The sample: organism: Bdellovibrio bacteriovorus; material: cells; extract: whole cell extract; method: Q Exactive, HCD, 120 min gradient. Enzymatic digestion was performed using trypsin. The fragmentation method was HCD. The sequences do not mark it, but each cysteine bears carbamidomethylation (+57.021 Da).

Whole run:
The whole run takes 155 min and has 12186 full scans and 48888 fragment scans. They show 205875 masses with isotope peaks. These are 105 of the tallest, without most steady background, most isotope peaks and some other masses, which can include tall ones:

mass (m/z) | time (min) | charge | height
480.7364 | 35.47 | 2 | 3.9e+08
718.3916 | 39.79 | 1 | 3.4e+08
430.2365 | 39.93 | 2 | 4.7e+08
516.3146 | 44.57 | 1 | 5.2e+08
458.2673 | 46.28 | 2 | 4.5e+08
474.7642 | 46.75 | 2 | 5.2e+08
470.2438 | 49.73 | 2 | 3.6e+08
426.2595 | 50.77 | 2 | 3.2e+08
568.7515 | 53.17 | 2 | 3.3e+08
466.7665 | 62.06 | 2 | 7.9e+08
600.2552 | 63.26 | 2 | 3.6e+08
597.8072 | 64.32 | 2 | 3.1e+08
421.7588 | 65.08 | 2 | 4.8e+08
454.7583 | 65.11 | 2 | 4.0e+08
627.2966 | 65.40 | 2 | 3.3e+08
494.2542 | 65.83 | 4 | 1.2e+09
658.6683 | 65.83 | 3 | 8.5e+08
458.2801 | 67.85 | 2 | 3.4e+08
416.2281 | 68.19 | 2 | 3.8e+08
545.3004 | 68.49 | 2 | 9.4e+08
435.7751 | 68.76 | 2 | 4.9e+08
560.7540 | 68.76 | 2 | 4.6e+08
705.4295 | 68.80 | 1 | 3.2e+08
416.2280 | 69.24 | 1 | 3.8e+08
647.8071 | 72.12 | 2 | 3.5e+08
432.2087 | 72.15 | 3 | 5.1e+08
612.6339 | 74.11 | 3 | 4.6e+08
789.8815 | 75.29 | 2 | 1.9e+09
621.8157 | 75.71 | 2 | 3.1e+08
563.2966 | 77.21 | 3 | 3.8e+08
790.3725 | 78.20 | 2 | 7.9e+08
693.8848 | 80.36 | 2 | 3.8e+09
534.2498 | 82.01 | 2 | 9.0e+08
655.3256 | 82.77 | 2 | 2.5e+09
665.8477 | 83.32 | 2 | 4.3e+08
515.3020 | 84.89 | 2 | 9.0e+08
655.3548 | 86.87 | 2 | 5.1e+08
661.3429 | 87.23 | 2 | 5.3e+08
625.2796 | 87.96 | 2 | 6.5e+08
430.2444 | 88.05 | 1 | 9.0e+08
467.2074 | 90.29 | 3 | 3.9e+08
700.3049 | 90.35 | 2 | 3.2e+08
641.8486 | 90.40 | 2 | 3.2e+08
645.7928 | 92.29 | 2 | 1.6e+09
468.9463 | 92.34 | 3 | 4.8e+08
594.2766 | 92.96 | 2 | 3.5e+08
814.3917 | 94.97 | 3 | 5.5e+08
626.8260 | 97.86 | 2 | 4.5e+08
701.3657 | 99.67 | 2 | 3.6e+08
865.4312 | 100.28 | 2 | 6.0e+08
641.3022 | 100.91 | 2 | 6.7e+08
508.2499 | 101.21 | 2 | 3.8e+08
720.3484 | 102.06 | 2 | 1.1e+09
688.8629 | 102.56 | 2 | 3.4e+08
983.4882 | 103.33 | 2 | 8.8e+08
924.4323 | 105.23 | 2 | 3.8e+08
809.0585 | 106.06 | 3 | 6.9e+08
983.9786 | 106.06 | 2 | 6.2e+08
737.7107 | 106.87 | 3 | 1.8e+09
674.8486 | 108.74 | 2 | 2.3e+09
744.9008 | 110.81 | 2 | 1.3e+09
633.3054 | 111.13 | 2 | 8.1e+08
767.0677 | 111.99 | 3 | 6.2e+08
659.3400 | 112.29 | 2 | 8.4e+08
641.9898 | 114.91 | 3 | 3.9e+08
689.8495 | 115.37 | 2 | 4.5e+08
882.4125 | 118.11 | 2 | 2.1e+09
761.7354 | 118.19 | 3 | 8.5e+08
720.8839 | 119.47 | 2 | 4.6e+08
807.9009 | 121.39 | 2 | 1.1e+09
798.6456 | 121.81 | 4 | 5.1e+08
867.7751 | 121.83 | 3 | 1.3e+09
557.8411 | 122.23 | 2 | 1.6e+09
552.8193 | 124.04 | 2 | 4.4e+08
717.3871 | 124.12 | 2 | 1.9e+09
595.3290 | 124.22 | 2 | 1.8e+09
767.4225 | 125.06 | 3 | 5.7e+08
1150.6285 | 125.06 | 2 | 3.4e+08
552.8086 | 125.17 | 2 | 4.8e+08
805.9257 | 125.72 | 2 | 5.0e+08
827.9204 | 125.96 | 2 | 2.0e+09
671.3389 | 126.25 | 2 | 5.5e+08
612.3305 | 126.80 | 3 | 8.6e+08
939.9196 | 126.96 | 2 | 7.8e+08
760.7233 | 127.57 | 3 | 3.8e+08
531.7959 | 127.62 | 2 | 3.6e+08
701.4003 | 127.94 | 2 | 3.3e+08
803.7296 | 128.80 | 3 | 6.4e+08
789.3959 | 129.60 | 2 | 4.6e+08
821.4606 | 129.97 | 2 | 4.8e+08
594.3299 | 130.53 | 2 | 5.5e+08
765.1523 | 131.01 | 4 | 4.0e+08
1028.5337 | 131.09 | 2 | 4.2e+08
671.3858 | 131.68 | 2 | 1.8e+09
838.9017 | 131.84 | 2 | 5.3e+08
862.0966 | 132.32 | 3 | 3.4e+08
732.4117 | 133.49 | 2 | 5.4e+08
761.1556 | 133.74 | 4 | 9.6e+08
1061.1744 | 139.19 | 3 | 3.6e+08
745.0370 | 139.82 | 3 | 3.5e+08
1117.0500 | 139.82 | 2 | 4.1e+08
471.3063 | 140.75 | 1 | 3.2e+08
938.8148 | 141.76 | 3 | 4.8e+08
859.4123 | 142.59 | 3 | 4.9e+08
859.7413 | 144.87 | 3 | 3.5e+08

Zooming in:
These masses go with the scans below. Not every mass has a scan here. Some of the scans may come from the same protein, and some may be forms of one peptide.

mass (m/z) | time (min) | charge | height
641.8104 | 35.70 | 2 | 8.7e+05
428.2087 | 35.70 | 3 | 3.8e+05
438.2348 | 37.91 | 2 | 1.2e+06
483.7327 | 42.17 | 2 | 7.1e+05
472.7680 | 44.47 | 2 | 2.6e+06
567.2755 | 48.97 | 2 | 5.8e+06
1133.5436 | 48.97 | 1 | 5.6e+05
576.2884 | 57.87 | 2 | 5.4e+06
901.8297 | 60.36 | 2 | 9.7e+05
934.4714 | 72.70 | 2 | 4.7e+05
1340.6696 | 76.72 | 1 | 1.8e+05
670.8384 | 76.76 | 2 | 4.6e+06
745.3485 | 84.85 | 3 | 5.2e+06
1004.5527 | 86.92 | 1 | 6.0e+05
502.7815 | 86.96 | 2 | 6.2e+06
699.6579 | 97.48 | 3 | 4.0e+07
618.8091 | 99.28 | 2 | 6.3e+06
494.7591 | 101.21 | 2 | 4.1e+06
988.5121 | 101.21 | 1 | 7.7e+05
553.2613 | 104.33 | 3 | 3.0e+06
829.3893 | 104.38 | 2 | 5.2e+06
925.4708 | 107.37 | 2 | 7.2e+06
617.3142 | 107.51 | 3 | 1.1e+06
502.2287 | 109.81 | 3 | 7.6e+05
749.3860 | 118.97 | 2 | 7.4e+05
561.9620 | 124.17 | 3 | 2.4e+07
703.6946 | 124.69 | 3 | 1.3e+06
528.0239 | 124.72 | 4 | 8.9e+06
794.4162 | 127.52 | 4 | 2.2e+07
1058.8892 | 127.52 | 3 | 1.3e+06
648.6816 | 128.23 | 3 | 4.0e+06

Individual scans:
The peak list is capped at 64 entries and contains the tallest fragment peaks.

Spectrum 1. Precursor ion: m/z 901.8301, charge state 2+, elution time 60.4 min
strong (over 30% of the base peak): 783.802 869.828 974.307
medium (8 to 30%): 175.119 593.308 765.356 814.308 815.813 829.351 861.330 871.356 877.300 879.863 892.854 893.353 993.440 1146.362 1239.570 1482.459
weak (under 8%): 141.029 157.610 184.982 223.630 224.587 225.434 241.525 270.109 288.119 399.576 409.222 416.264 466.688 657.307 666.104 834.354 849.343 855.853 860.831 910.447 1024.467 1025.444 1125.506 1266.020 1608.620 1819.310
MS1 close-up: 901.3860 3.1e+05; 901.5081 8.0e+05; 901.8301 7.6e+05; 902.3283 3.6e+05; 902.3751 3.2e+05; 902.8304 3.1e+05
Ion assignments: no ion series assigned
Best hit: not identified

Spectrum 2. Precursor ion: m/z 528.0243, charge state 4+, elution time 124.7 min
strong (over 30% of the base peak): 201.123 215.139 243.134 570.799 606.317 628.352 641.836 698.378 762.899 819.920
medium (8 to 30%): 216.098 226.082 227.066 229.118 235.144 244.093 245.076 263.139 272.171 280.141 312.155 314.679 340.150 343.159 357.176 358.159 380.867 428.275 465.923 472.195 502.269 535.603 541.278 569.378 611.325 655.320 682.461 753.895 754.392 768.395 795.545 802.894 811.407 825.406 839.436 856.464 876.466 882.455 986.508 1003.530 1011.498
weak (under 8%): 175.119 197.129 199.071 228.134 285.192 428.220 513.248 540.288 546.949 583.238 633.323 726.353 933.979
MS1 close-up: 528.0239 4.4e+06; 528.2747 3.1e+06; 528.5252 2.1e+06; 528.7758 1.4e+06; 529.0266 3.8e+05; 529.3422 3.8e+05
Ion assignments: y1 175.119, int(DI-28) 201.123, a2 215.139, int(NE-28) 216.098, int(NE-18) 226.082, int(ED-18) 227.066, int(IN) 228.134, int(DI) 229.118, b2 243.134, int(NE) 244.093, int(ED) 245.076, y2 272.171, int(AAH) 280.141, y5^2 314.679, b3-18 340.150, int(DIN) 343.159, int(INE) 357.176, b3 358.159, y9^3 380.867, y3 428.275, y12^3 465.923, y8^2 502.269, int(HFLD) 513.248, y4-17 540.288, y14^3 546.949, y9^2 570.799, y10^2 606.317, y5-17 611.325, y5 628.352, y11-17^2 633.323, y11^2 641.836, y12^2 698.378, y6-17 726.353, y13-18^2 753.895, y13-17^2 754.392, y13^2 762.899, y14-17^2 811.407, y14^2 819.920, y7-17 839.436, y7 856.464, y15^2 876.466, y16^2 933.979, y8-17 986.508, y8 1003.530
Best hit: LEDINELAAHFLDAERPR (near certain)
From: Transcriptional regulator (dctD, Q6MJ90)

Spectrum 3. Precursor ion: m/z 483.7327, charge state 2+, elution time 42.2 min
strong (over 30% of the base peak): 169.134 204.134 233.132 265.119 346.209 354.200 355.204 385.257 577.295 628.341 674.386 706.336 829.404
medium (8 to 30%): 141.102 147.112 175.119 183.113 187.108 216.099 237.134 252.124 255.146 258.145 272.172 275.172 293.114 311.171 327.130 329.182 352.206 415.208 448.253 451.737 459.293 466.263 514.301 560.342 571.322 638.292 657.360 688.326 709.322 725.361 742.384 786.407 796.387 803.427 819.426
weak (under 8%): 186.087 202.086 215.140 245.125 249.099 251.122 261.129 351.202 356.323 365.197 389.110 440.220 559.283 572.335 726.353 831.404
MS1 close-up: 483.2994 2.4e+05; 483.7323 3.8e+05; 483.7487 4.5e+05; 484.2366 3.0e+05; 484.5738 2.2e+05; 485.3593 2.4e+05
Ion assignments: y1 175.119, a2 233.132, y2-17 245.125, b2 261.129, y4 448.253, prec-64^2 451.737, y5-18 559.283, y5 577.295, y6-18 688.326, y6 706.336, y7 819.426
Best hit: M[+15.9949]IEESVSR (near certain)
From: Chemotaxis protein (tsr, Q6MR38)
Probably mixed in: YENTLAQK, charge 2, m/z 483.75; its peaks: y1 147.112, y2 275.172, b2 293.114, y3 346.209, y4 459.293, y5 560.342, y6 674.386, y7 803.427

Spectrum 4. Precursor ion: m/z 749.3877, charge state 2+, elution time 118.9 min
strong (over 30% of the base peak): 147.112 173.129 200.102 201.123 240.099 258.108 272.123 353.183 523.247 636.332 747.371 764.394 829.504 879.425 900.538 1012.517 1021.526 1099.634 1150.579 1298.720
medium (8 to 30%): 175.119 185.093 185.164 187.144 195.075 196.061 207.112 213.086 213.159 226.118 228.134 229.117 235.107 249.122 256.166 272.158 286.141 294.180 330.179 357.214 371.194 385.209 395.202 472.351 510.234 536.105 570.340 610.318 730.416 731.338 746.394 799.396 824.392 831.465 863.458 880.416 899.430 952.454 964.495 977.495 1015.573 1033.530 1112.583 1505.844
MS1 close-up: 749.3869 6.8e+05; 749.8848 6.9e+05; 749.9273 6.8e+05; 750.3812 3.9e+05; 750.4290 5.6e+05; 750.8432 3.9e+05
Ion assignments: y1 147.112, a2 173.129, b2 201.123, int(IGG) 228.134, y2 294.180, b3-18 330.179, y5 523.247, y6 636.332, y7-17 747.371, y7 764.394, y8 863.458, y9 964.495, y10 1021.526, y11 1150.579
Best hit: LSFEGTVQIGGDFK (very likely)
From: Cell shape determination protein CcmA (Bd3904, Q6MGM1)

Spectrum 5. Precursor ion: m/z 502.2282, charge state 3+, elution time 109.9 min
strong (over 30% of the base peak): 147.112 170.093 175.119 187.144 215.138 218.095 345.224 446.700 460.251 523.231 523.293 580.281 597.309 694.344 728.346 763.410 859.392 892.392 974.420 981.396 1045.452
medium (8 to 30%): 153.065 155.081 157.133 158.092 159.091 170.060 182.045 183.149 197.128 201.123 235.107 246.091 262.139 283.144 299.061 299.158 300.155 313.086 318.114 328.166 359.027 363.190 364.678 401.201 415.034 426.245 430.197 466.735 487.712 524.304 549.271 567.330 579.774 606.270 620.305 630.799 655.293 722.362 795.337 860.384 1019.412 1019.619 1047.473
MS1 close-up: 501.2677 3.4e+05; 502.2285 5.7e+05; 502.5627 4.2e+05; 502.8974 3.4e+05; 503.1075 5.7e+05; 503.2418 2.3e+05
Ion assignments: y1-17 158.092, y1 175.119, int(TL-28) 187.144, int(TL-18) 197.128, int(TL) 215.138, a2 218.095, b2 246.091, y5^2 299.158, int(LAD) 300.155, int(ADM) 318.114, y3 345.224, y6^2 364.678, int(TLAD) 401.201, y7^2 430.197, y4 460.251, y8^2 487.712, y9^2 523.231, y10^2 579.774, y5-17 580.281, y5 597.309, y6 728.346, y7 859.392, y8 974.420, y9 1045.452
Best hit: NMTLADMMHDGLR (near certain)
From: Chemotaxis protein (tsr, Q6MR38)

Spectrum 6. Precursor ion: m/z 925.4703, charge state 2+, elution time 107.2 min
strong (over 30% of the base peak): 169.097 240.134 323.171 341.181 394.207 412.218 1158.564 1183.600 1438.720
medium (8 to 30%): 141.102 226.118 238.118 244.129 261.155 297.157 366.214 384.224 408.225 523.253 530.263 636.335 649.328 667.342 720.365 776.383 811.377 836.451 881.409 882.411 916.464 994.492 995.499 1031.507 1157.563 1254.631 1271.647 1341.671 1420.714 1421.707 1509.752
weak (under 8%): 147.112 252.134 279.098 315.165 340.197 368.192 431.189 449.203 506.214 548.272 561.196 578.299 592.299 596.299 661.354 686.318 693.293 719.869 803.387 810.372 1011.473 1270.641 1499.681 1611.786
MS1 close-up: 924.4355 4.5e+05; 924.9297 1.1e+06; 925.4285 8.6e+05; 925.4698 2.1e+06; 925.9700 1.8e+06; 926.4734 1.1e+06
Ion assignments: a2 141.102, y1 147.112, b2 169.097, b3 240.134, y2-17 244.129, y2 261.155, int(AATA) 315.165, b4-18 323.171, b4 341.181, a5 384.224, b5-18 394.207, y3 408.225, b5 412.218, int(PSYT) 449.203, y4 523.253, int(PSYTV) 548.272, b7-18 578.299, y10^2 592.299, b7 596.299, y5 636.335, b8-18 649.328, int(PSYTVI) 661.354, b8 667.342, y13^2 719.869, y7 836.451, prec-18^2 916.464, y10 1183.600, y11 1254.631, y12 1341.671, y13-18 1420.714, y13-17 1421.707, y13 1438.720, y14 1509.752
Best hit: PAATAPSAPSYTVIDFNK (near certain)
From: Transcriptional regulator (dctD, Q6MJ90)

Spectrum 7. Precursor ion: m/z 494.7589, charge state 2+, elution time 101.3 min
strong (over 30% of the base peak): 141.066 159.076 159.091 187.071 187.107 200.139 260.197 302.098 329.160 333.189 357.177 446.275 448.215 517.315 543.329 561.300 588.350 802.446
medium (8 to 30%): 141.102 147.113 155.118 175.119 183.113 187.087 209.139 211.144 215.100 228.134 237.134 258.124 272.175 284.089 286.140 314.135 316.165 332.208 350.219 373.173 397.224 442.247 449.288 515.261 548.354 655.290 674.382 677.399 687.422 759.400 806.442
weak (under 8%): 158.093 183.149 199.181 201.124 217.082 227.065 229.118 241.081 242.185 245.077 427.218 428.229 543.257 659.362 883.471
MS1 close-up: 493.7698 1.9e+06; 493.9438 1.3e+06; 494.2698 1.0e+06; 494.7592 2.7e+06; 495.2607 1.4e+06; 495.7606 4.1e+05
Ion assignments: y1 147.113, a2 159.076, Imm-W 159.091, b2 187.071, y2-18 242.185, y2 260.197, b3-18 284.089, int(DVA) 286.140, b3 302.098, int(AAW) 329.160, int(DVAA) 357.177, int(VAAW) 428.229, int(AAWL) 442.247, y3 446.275, y4 517.315, y5 588.350, y6 687.422, y7 802.446
Best hit: GEDVAAWLK (near certain)
From: Transcriptional regulator (dctD, Q6MJ90)

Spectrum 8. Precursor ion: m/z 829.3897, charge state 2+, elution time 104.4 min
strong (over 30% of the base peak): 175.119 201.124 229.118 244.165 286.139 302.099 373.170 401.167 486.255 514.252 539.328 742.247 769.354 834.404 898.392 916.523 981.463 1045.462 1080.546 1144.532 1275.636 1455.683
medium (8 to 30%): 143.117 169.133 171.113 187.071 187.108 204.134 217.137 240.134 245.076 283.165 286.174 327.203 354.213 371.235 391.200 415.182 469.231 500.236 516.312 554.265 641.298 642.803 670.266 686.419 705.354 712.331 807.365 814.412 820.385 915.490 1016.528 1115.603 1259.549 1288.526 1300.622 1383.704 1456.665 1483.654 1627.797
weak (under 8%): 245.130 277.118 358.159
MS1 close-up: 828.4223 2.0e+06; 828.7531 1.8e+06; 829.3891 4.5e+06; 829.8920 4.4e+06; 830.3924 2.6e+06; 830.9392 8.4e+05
Ion assignments: a2 201.124, b2 229.118, y2 244.165, int(EGV) 286.139, int(DEG) 302.099, y3-64 327.203, b3 358.159, y3 391.200, int(DEGV) 401.167, b4 415.182, a5 486.255, b5 514.252, y4 554.265, y5 641.298, y7-64 705.354, y6 712.331, y7 769.354, prec-18^2 820.385, y8 898.392, y9-64 981.463, y9 1045.462, y10 1144.532, y12 1300.622
Best hit: IDEGVVFEGASYM[+15.9949]PK (near certain)
From: Cell shape determination protein CcmA (Bd3904, Q6MGM1)

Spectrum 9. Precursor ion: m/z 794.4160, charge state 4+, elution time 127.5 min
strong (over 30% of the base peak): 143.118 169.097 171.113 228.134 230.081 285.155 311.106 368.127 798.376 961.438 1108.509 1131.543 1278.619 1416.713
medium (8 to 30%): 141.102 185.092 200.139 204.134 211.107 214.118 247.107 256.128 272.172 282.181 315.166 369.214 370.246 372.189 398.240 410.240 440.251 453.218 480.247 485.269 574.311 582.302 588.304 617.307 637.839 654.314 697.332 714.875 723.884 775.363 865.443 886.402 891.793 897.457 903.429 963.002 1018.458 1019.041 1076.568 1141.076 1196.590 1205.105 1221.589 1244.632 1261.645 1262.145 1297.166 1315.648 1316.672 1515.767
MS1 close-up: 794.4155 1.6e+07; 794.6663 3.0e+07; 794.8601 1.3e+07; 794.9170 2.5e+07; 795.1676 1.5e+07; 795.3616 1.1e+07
Ion assignments: a2 143.118, b2 171.113, y2 204.134, int(SPA) 256.128, int(PAL) 282.181, b3 285.155, y3-18 315.166, int(LSPA) 369.214, a4 370.246, b4 398.240, int(PALQ) 410.240, y4 480.247, b5 485.269, y5 617.307, int(PALQED) 654.314, y8-17 886.402, y25^3 897.457, y8 903.429, y9 1018.458, y19^2 1019.041, y10 1131.543, y21^2 1141.076, y22-17^2 1196.590, y22^2 1205.105, y11 1244.632, y23^2 1261.645, y23^2 13C 1262.145, y24^2 1297.166, y13 1416.713, y14 1515.767
Best hit: AVNLSPALQEDLLTGHVTAILDQGTHFEGK (near certain)
From: Cell shape determination protein CcmA (Bd3904, Q6MGM1)
Probably mixed in: YM[+15.9949]GLFYTDYFPR, charge 2, m/z 794.86; its peaks: y2 272.172, b2 311.106, b3 368.127, y4 582.302, y5 697.332, y6 798.376, y7 961.438, y8 1108.509, y9 1221.589, y10 1278.619

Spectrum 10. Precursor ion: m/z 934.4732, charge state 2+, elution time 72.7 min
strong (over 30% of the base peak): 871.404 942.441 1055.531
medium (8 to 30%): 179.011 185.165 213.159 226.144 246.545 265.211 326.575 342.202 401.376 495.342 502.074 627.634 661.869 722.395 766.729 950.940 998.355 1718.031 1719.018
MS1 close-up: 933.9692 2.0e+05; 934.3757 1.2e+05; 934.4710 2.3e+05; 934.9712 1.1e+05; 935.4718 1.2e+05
Ion assignments: a2 185.165, b2 213.159, b3 342.202, y8 871.404, y9 942.441, y10 1055.531
Best hit: VLEINNEIAGASHEQSR picked at isotope +1 (very likely)
From: Chemotaxis protein (tsr, Q6MR38)

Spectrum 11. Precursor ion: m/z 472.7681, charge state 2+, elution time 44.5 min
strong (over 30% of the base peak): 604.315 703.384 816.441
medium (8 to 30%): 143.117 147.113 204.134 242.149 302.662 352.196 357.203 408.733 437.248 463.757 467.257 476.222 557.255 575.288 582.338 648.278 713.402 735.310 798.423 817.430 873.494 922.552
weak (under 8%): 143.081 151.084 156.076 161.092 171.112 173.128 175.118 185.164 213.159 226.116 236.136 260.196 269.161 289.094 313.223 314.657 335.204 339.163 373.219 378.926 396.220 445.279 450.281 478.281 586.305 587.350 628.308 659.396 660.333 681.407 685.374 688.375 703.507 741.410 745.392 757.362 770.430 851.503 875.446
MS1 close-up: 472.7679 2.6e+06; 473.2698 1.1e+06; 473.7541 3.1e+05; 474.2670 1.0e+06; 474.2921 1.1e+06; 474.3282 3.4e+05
Ion assignments: no ion series assigned
Best hit: unknown

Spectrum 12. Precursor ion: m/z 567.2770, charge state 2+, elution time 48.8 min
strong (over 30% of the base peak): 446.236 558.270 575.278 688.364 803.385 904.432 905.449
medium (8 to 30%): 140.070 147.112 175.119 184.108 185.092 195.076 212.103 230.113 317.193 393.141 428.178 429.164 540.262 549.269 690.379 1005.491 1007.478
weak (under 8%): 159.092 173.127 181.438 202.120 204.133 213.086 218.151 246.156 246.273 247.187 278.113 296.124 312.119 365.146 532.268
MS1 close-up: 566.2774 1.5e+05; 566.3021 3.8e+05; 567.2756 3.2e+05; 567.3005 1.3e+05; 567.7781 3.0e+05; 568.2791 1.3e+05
Ion assignments: y1 175.119, a2 202.120, b2-18 212.103, b2-17 213.086, b2 230.113, y2 246.156, y3 317.193, b4-18 428.178, b4-17 429.164, y4 446.236, prec-18^2 558.270, y5 575.278, y6 688.364, y7 803.385, y8 904.432, y9 1005.491
Best hit: QTTDIEEAAR (near certain)
From: Transcriptional regulator (dctD, Q6MJ90)

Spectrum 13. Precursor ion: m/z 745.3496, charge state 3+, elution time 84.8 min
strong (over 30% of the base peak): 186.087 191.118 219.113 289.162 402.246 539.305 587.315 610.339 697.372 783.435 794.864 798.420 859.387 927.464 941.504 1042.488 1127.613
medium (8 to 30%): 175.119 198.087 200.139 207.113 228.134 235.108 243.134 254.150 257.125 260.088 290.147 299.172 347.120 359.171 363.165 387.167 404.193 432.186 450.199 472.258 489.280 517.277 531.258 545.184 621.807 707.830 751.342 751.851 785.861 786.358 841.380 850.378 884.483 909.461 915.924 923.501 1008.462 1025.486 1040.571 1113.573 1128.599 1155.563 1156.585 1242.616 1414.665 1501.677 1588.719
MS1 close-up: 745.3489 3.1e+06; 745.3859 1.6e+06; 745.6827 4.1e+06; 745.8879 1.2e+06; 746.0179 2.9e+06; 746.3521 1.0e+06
Ion assignments: y1 175.119, int(AN) 186.087, a2 191.118, int(NI-28) 200.139, b2 219.113, int(NI) 228.134, int(IE) 243.134, int(AAN) 257.125, int(SGD) 260.088, y2 289.162, b3 290.147, int(ANI) 299.172, int(SSGD) 347.120, b4-17 387.167, y3 402.246, b4 404.193, a5 489.280, b5 517.277, y4 539.305, y5 610.339, y11^2 621.807, y6 697.372, y13^2 707.830, y14^2 751.342, y14^2 13C 751.851, y15-18^2 785.861, y15-17^2 786.358, y15^2 794.864, y7 798.420, y16-18^2 850.378, y16^2 859.387, y8-18 909.461, y17^2 915.924, y8 927.464, y19^2 1008.462, y9 1042.488, y10 1155.563, y11 1242.616, y13 1414.665, y14 1501.677, y15 1588.719
Best hit: FAANIESSGDSLDETSAHLNR (near certain)
From: Chemotaxis protein (tsr, Q6MR38)

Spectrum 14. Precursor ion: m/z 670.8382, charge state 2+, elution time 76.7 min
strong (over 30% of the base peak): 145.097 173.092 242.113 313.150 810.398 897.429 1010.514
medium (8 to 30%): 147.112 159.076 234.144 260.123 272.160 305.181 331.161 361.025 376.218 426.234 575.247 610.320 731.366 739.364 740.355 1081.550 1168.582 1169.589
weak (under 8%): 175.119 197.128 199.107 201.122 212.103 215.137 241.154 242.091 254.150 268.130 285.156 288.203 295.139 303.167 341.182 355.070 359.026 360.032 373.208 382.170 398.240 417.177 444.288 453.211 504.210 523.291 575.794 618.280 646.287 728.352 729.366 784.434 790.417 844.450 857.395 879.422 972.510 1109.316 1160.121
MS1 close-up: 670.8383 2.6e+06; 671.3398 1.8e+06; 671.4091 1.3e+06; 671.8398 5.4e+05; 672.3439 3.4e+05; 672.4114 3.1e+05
Ion assignments: a2 145.097, y1 147.112, int(AS) 159.076, b2 173.092, int(LS) 201.122, y2 234.144, b3-18 242.113, int(SAL-18) 254.150, b3 260.123, int(SAL) 272.160, a4 303.167, y3 305.181, b4-18 313.150, b4 331.161, y4 376.218, b5-18 426.234, y5 523.291, y12-18^2 575.794, y6 610.320, y7 739.364, y8 810.398, y9-18 879.422, y9 897.429, y10 1010.514, y11 1081.550, y12 1168.582, y12 13C 1169.589
Best hit: TASALSAESFAASK (near certain)
From: Chemotaxis protein (tsr, Q6MR38)

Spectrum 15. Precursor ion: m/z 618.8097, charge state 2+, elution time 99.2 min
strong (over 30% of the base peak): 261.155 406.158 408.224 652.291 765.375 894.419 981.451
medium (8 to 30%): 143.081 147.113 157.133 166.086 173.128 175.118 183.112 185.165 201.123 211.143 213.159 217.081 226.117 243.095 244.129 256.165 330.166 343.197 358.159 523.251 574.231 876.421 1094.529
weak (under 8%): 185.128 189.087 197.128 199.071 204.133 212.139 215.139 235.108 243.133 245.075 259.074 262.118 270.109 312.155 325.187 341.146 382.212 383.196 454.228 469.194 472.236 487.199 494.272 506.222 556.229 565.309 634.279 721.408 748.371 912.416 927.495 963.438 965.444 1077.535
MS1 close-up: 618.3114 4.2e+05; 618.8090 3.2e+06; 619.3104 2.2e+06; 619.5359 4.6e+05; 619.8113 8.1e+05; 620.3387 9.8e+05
Ion assignments: b2 143.081, y1 147.113, int(AL-28) 157.133, int(LS-28) 173.128, int(LS-18) 183.112, int(AL) 185.128, int(SE-28) 189.087, int(SE-18) 199.071, int(LS) 201.123, int(EL-28) 215.139, int(SE) 217.081, int(EL) 243.133, y2-17 244.129, int(ED) 245.075, b3 256.165, y2 261.155, int(FN) 262.118, int(LSE-18) 312.155, b4-18 325.187, int(LSE) 330.166, b4 343.197, int(LED) 358.159, y6^2 383.196, y3 408.224, b5-18 454.228, b5 472.236, int(ELED) 487.199, y4-17 506.222, y4 523.251, y5-18 634.279, y5 652.291, y6 765.375, y7 894.419, y8-18 963.438, y8 981.451, y9 1094.529
Best hit: AALSELEDFNK (near certain)
From: Chemotaxis protein (tsr, Q6MR38)

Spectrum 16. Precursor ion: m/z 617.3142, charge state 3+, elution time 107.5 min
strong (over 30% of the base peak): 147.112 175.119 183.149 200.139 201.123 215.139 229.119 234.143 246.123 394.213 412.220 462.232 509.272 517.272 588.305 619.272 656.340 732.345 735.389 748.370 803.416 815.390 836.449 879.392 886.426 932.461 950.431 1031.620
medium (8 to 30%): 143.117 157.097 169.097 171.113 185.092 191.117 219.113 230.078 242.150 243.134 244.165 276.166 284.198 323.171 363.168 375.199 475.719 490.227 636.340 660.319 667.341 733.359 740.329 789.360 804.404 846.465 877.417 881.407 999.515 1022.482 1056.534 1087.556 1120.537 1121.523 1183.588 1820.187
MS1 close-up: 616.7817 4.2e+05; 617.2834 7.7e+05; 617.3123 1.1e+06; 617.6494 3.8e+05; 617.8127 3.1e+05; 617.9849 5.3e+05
Same neutral mass as scan 6, in a different charge state and at about the same time. The peaks in common include scan 6's b2, b5, b8, y1, y5, y7 and y10.
Ion assignments: y1 147.112, b2 169.097, b4-18 323.171, b5-18 394.213, b5 412.220, b6 509.272, y5 636.340, b8 667.341, y7 836.449, y8 999.515, y10 1183.588
Best hit: PAATAPSAPSYTVIDFNK (very likely)
From: Transcriptional regulator (dctD, Q6MJ90)

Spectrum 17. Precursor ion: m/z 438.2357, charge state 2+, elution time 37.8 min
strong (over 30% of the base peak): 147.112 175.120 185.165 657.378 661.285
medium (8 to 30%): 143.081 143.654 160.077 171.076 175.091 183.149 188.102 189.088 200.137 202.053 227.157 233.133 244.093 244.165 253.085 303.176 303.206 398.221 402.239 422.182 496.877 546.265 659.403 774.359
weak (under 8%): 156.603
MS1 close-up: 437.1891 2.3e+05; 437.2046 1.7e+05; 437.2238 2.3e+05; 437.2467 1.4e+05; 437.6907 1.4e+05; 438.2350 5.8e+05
Ion assignments: no ion series assigned
Best hit: unknown

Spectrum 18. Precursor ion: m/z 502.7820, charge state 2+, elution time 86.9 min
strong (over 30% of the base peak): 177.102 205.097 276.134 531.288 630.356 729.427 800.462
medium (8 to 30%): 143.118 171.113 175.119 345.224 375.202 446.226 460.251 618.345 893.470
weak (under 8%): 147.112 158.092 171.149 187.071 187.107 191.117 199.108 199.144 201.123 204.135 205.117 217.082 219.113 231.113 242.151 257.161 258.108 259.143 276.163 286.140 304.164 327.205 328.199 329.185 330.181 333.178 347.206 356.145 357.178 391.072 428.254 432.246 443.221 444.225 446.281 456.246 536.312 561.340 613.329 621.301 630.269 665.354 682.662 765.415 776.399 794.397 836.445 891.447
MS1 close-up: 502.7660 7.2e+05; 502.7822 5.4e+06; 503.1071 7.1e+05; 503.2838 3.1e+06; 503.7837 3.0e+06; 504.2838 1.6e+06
Ion assignments: int(AV-28) 143.118, y1-17 158.092, int(AV) 171.113, int(VV-28) 171.149, y1 175.119, a2 177.102, int(AD) 187.071, int(FA-28) 191.117, int(VV) 199.144, b2 205.097, int(FA) 219.113, y2-17 257.161, int(ADA) 258.108, b3 276.134, int(VAD) 286.140, y3-17 328.199, y3 345.224, a4 347.206, int(VADA) 357.178, b4 375.202, y4-17 443.221, y4 460.251, y5 531.288, y6-17 613.329, y6 630.356, y7 729.427, y8 800.462
Best hit: GFAVVADAVR (near certain)
From: Chemotaxis protein (tsr, Q6MR38)

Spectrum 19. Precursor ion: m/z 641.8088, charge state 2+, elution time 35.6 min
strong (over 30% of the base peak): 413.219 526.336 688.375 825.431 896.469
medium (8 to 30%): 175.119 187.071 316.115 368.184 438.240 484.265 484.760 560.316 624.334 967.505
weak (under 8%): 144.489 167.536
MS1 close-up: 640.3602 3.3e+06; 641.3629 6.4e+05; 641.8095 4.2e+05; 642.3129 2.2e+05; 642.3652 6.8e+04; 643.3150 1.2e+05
Ion assignments: y1 175.119, b2 187.071, b3 316.115, y8^2 413.219, y6 560.316, y7 688.375, y8 825.431, y9 896.469, y10 967.505
Best hit: DAEAAHQSGAGLR (near certain)
From: Chemotaxis protein (tsr, Q6MR38)

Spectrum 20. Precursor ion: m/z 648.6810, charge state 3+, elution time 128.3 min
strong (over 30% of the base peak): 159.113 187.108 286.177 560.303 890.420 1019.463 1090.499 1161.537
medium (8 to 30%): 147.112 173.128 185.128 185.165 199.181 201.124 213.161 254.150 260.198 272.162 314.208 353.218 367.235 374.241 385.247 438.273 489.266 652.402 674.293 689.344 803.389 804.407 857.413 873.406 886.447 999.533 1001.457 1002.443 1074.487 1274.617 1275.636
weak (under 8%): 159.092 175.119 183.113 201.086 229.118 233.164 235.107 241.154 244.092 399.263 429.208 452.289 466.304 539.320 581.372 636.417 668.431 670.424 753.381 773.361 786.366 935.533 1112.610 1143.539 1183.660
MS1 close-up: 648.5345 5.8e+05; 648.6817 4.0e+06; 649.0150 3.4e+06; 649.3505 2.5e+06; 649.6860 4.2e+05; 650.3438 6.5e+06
Ion assignments: y1 147.112, a2 159.113, int(SL-28) 173.128, int(SL-18) 183.113, int(LA) 185.128, int(VL-28) 185.165, b2 187.108, int(AE) 201.086, int(SL) 201.124, int(VL) 213.161, int(NE) 244.092, int(LAS-18) 254.150, y2 260.198, int(LAS) 272.162, b3 286.177, int(SLL) 314.208, y3 374.241, int(LASL) 385.247, b4 399.263, b5-18 452.289, y4 489.266, b6-18 539.320, y5 560.303, b7-18 652.402, y6 689.344, y7-17 786.366, y7 803.389, y8 890.420, y9-18 1001.457, y9-17 1002.443, y9 1019.463, y10 1090.499, y11 1161.537, y12 1274.617
Best hit: SVVLASLLAAESNEADNLK (near certain)
From: Chemotaxis protein (tsr, Q6MR38)

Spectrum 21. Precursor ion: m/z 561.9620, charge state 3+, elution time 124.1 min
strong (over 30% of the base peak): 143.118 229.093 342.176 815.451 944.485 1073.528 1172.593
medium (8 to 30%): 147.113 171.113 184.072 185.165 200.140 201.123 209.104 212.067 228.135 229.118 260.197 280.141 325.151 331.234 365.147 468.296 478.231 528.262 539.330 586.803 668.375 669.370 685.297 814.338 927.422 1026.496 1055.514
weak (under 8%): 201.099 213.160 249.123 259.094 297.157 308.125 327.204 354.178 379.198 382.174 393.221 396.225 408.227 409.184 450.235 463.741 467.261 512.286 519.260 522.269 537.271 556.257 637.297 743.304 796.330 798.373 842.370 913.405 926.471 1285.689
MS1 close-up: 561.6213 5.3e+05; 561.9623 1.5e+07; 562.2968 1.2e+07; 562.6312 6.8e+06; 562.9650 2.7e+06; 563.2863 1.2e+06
Ion assignments: a2 143.118, y1 147.113, b2 171.113, int(LV-28) 185.165, int(LN-28) 200.140, int(NN-28) 201.099, int(VE-28) 201.123, int(AH) 209.104, int(LV) 213.160, int(LN) 228.135, int(NN) 229.093, int(VE) 229.118, int(EE) 259.094, y2 260.197, int(AHA) 280.141, int(NLV) 327.204, y3 331.234, int(LNN) 342.176, b4-17 382.174, y7^2 408.227, int(EAHA) 409.184, y8-18^2 463.741, y4 468.296, b5 512.286, y9-18^2 528.262, y9^2 537.271, y5 539.330, y10^2 586.803, y6 668.375, y7 815.451, y8-18 926.471, y8 944.485, y9-18 1055.514, y9 1073.528, y10 1172.593, y11 1285.689
Best hit: GLNNLVEEFEAHAIK (near certain)
From: Transcriptional regulator (dctD, Q6MJ90)

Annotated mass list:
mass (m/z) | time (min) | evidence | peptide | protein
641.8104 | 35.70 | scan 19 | DAEAAHQSGAGLR | tsr
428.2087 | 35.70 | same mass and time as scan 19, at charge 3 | DAEAAHQSGAGLR | tsr
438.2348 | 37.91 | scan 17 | no label | -
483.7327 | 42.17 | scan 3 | M[+15.9949]IEESVSR | tsr
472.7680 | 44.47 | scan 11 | no label | -
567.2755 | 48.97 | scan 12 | QTTDIEEAAR | dctD
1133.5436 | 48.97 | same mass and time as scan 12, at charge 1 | QTTDIEEAAR | dctD
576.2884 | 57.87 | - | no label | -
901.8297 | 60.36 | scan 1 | no label | -
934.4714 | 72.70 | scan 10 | VLEINNEIAGASHEQSR picked at isotope +1 | tsr
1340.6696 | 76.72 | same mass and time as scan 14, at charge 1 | TASALSAESFAASK | tsr
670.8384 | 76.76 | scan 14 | TASALSAESFAASK | tsr
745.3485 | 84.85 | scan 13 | FAANIESSGDSLDETSAHLNR | tsr
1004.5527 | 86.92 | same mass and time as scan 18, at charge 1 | GFAVVADAVR | tsr
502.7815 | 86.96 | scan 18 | GFAVVADAVR | tsr
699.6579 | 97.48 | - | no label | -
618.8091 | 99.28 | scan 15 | AALSELEDFNK | tsr
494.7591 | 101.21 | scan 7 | GEDVAAWLK | dctD
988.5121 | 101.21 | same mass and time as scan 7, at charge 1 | GEDVAAWLK | dctD
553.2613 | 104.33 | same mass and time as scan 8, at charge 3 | IDEGVVFEGASYM[+15.9949]PK | Cell shape determination protein CcmA (Q6MGM1)
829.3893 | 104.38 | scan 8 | IDEGVVFEGASYM[+15.9949]PK | Cell shape determination protein CcmA (Q6MGM1)
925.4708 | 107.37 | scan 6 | PAATAPSAPSYTVIDFNK | dctD
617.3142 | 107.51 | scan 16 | PAATAPSAPSYTVIDFNK | dctD
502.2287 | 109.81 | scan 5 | NMTLADMMHDGLR | tsr
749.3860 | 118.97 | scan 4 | LSFEGTVQIGGDFK | Cell shape determination protein CcmA (Q6MGM1)
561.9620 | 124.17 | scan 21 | GLNNLVEEFEAHAIK | dctD
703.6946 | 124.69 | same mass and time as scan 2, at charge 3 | LEDINELAAHFLDAERPR | dctD
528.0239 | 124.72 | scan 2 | LEDINELAAHFLDAERPR | dctD
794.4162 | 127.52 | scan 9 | AVNLSPALQEDLLTGHVTAILDQGTHFEGK | Cell shape determination protein CcmA (Q6MGM1)
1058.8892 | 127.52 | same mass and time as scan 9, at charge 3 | AVNLSPALQEDLLTGHVTAILDQGTHFEGK | Cell shape determination protein CcmA (Q6MGM1)
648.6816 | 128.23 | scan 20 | SVVLASLLAAESNEADNLK | tsr

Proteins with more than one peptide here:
- Scans 2, 6, 7, 12, 16 and 21: 5 peptides of Transcriptional regulator (dctD, Q6MJ90). These scans cover residues 314-331, 374-415 and 420-429 of its 452 residues.
- Scans 3, 5, 10, 13, 14, 15, 18, 19 and 20: 9 peptides of Chemotaxis protein (tsr, Q6MR38). These scans cover residues 51-82, 143-153, 172-184, 216-236, 275-288, 345-354, 370-377 and 402-418 of its 471 residues.
- Scans 4, 8 and 9: 3 peptides of Cell shape determination protein CcmA (Bd3904, Q6MGM1). These scans cover residues 2-45 and 106-120 of its 121 residues.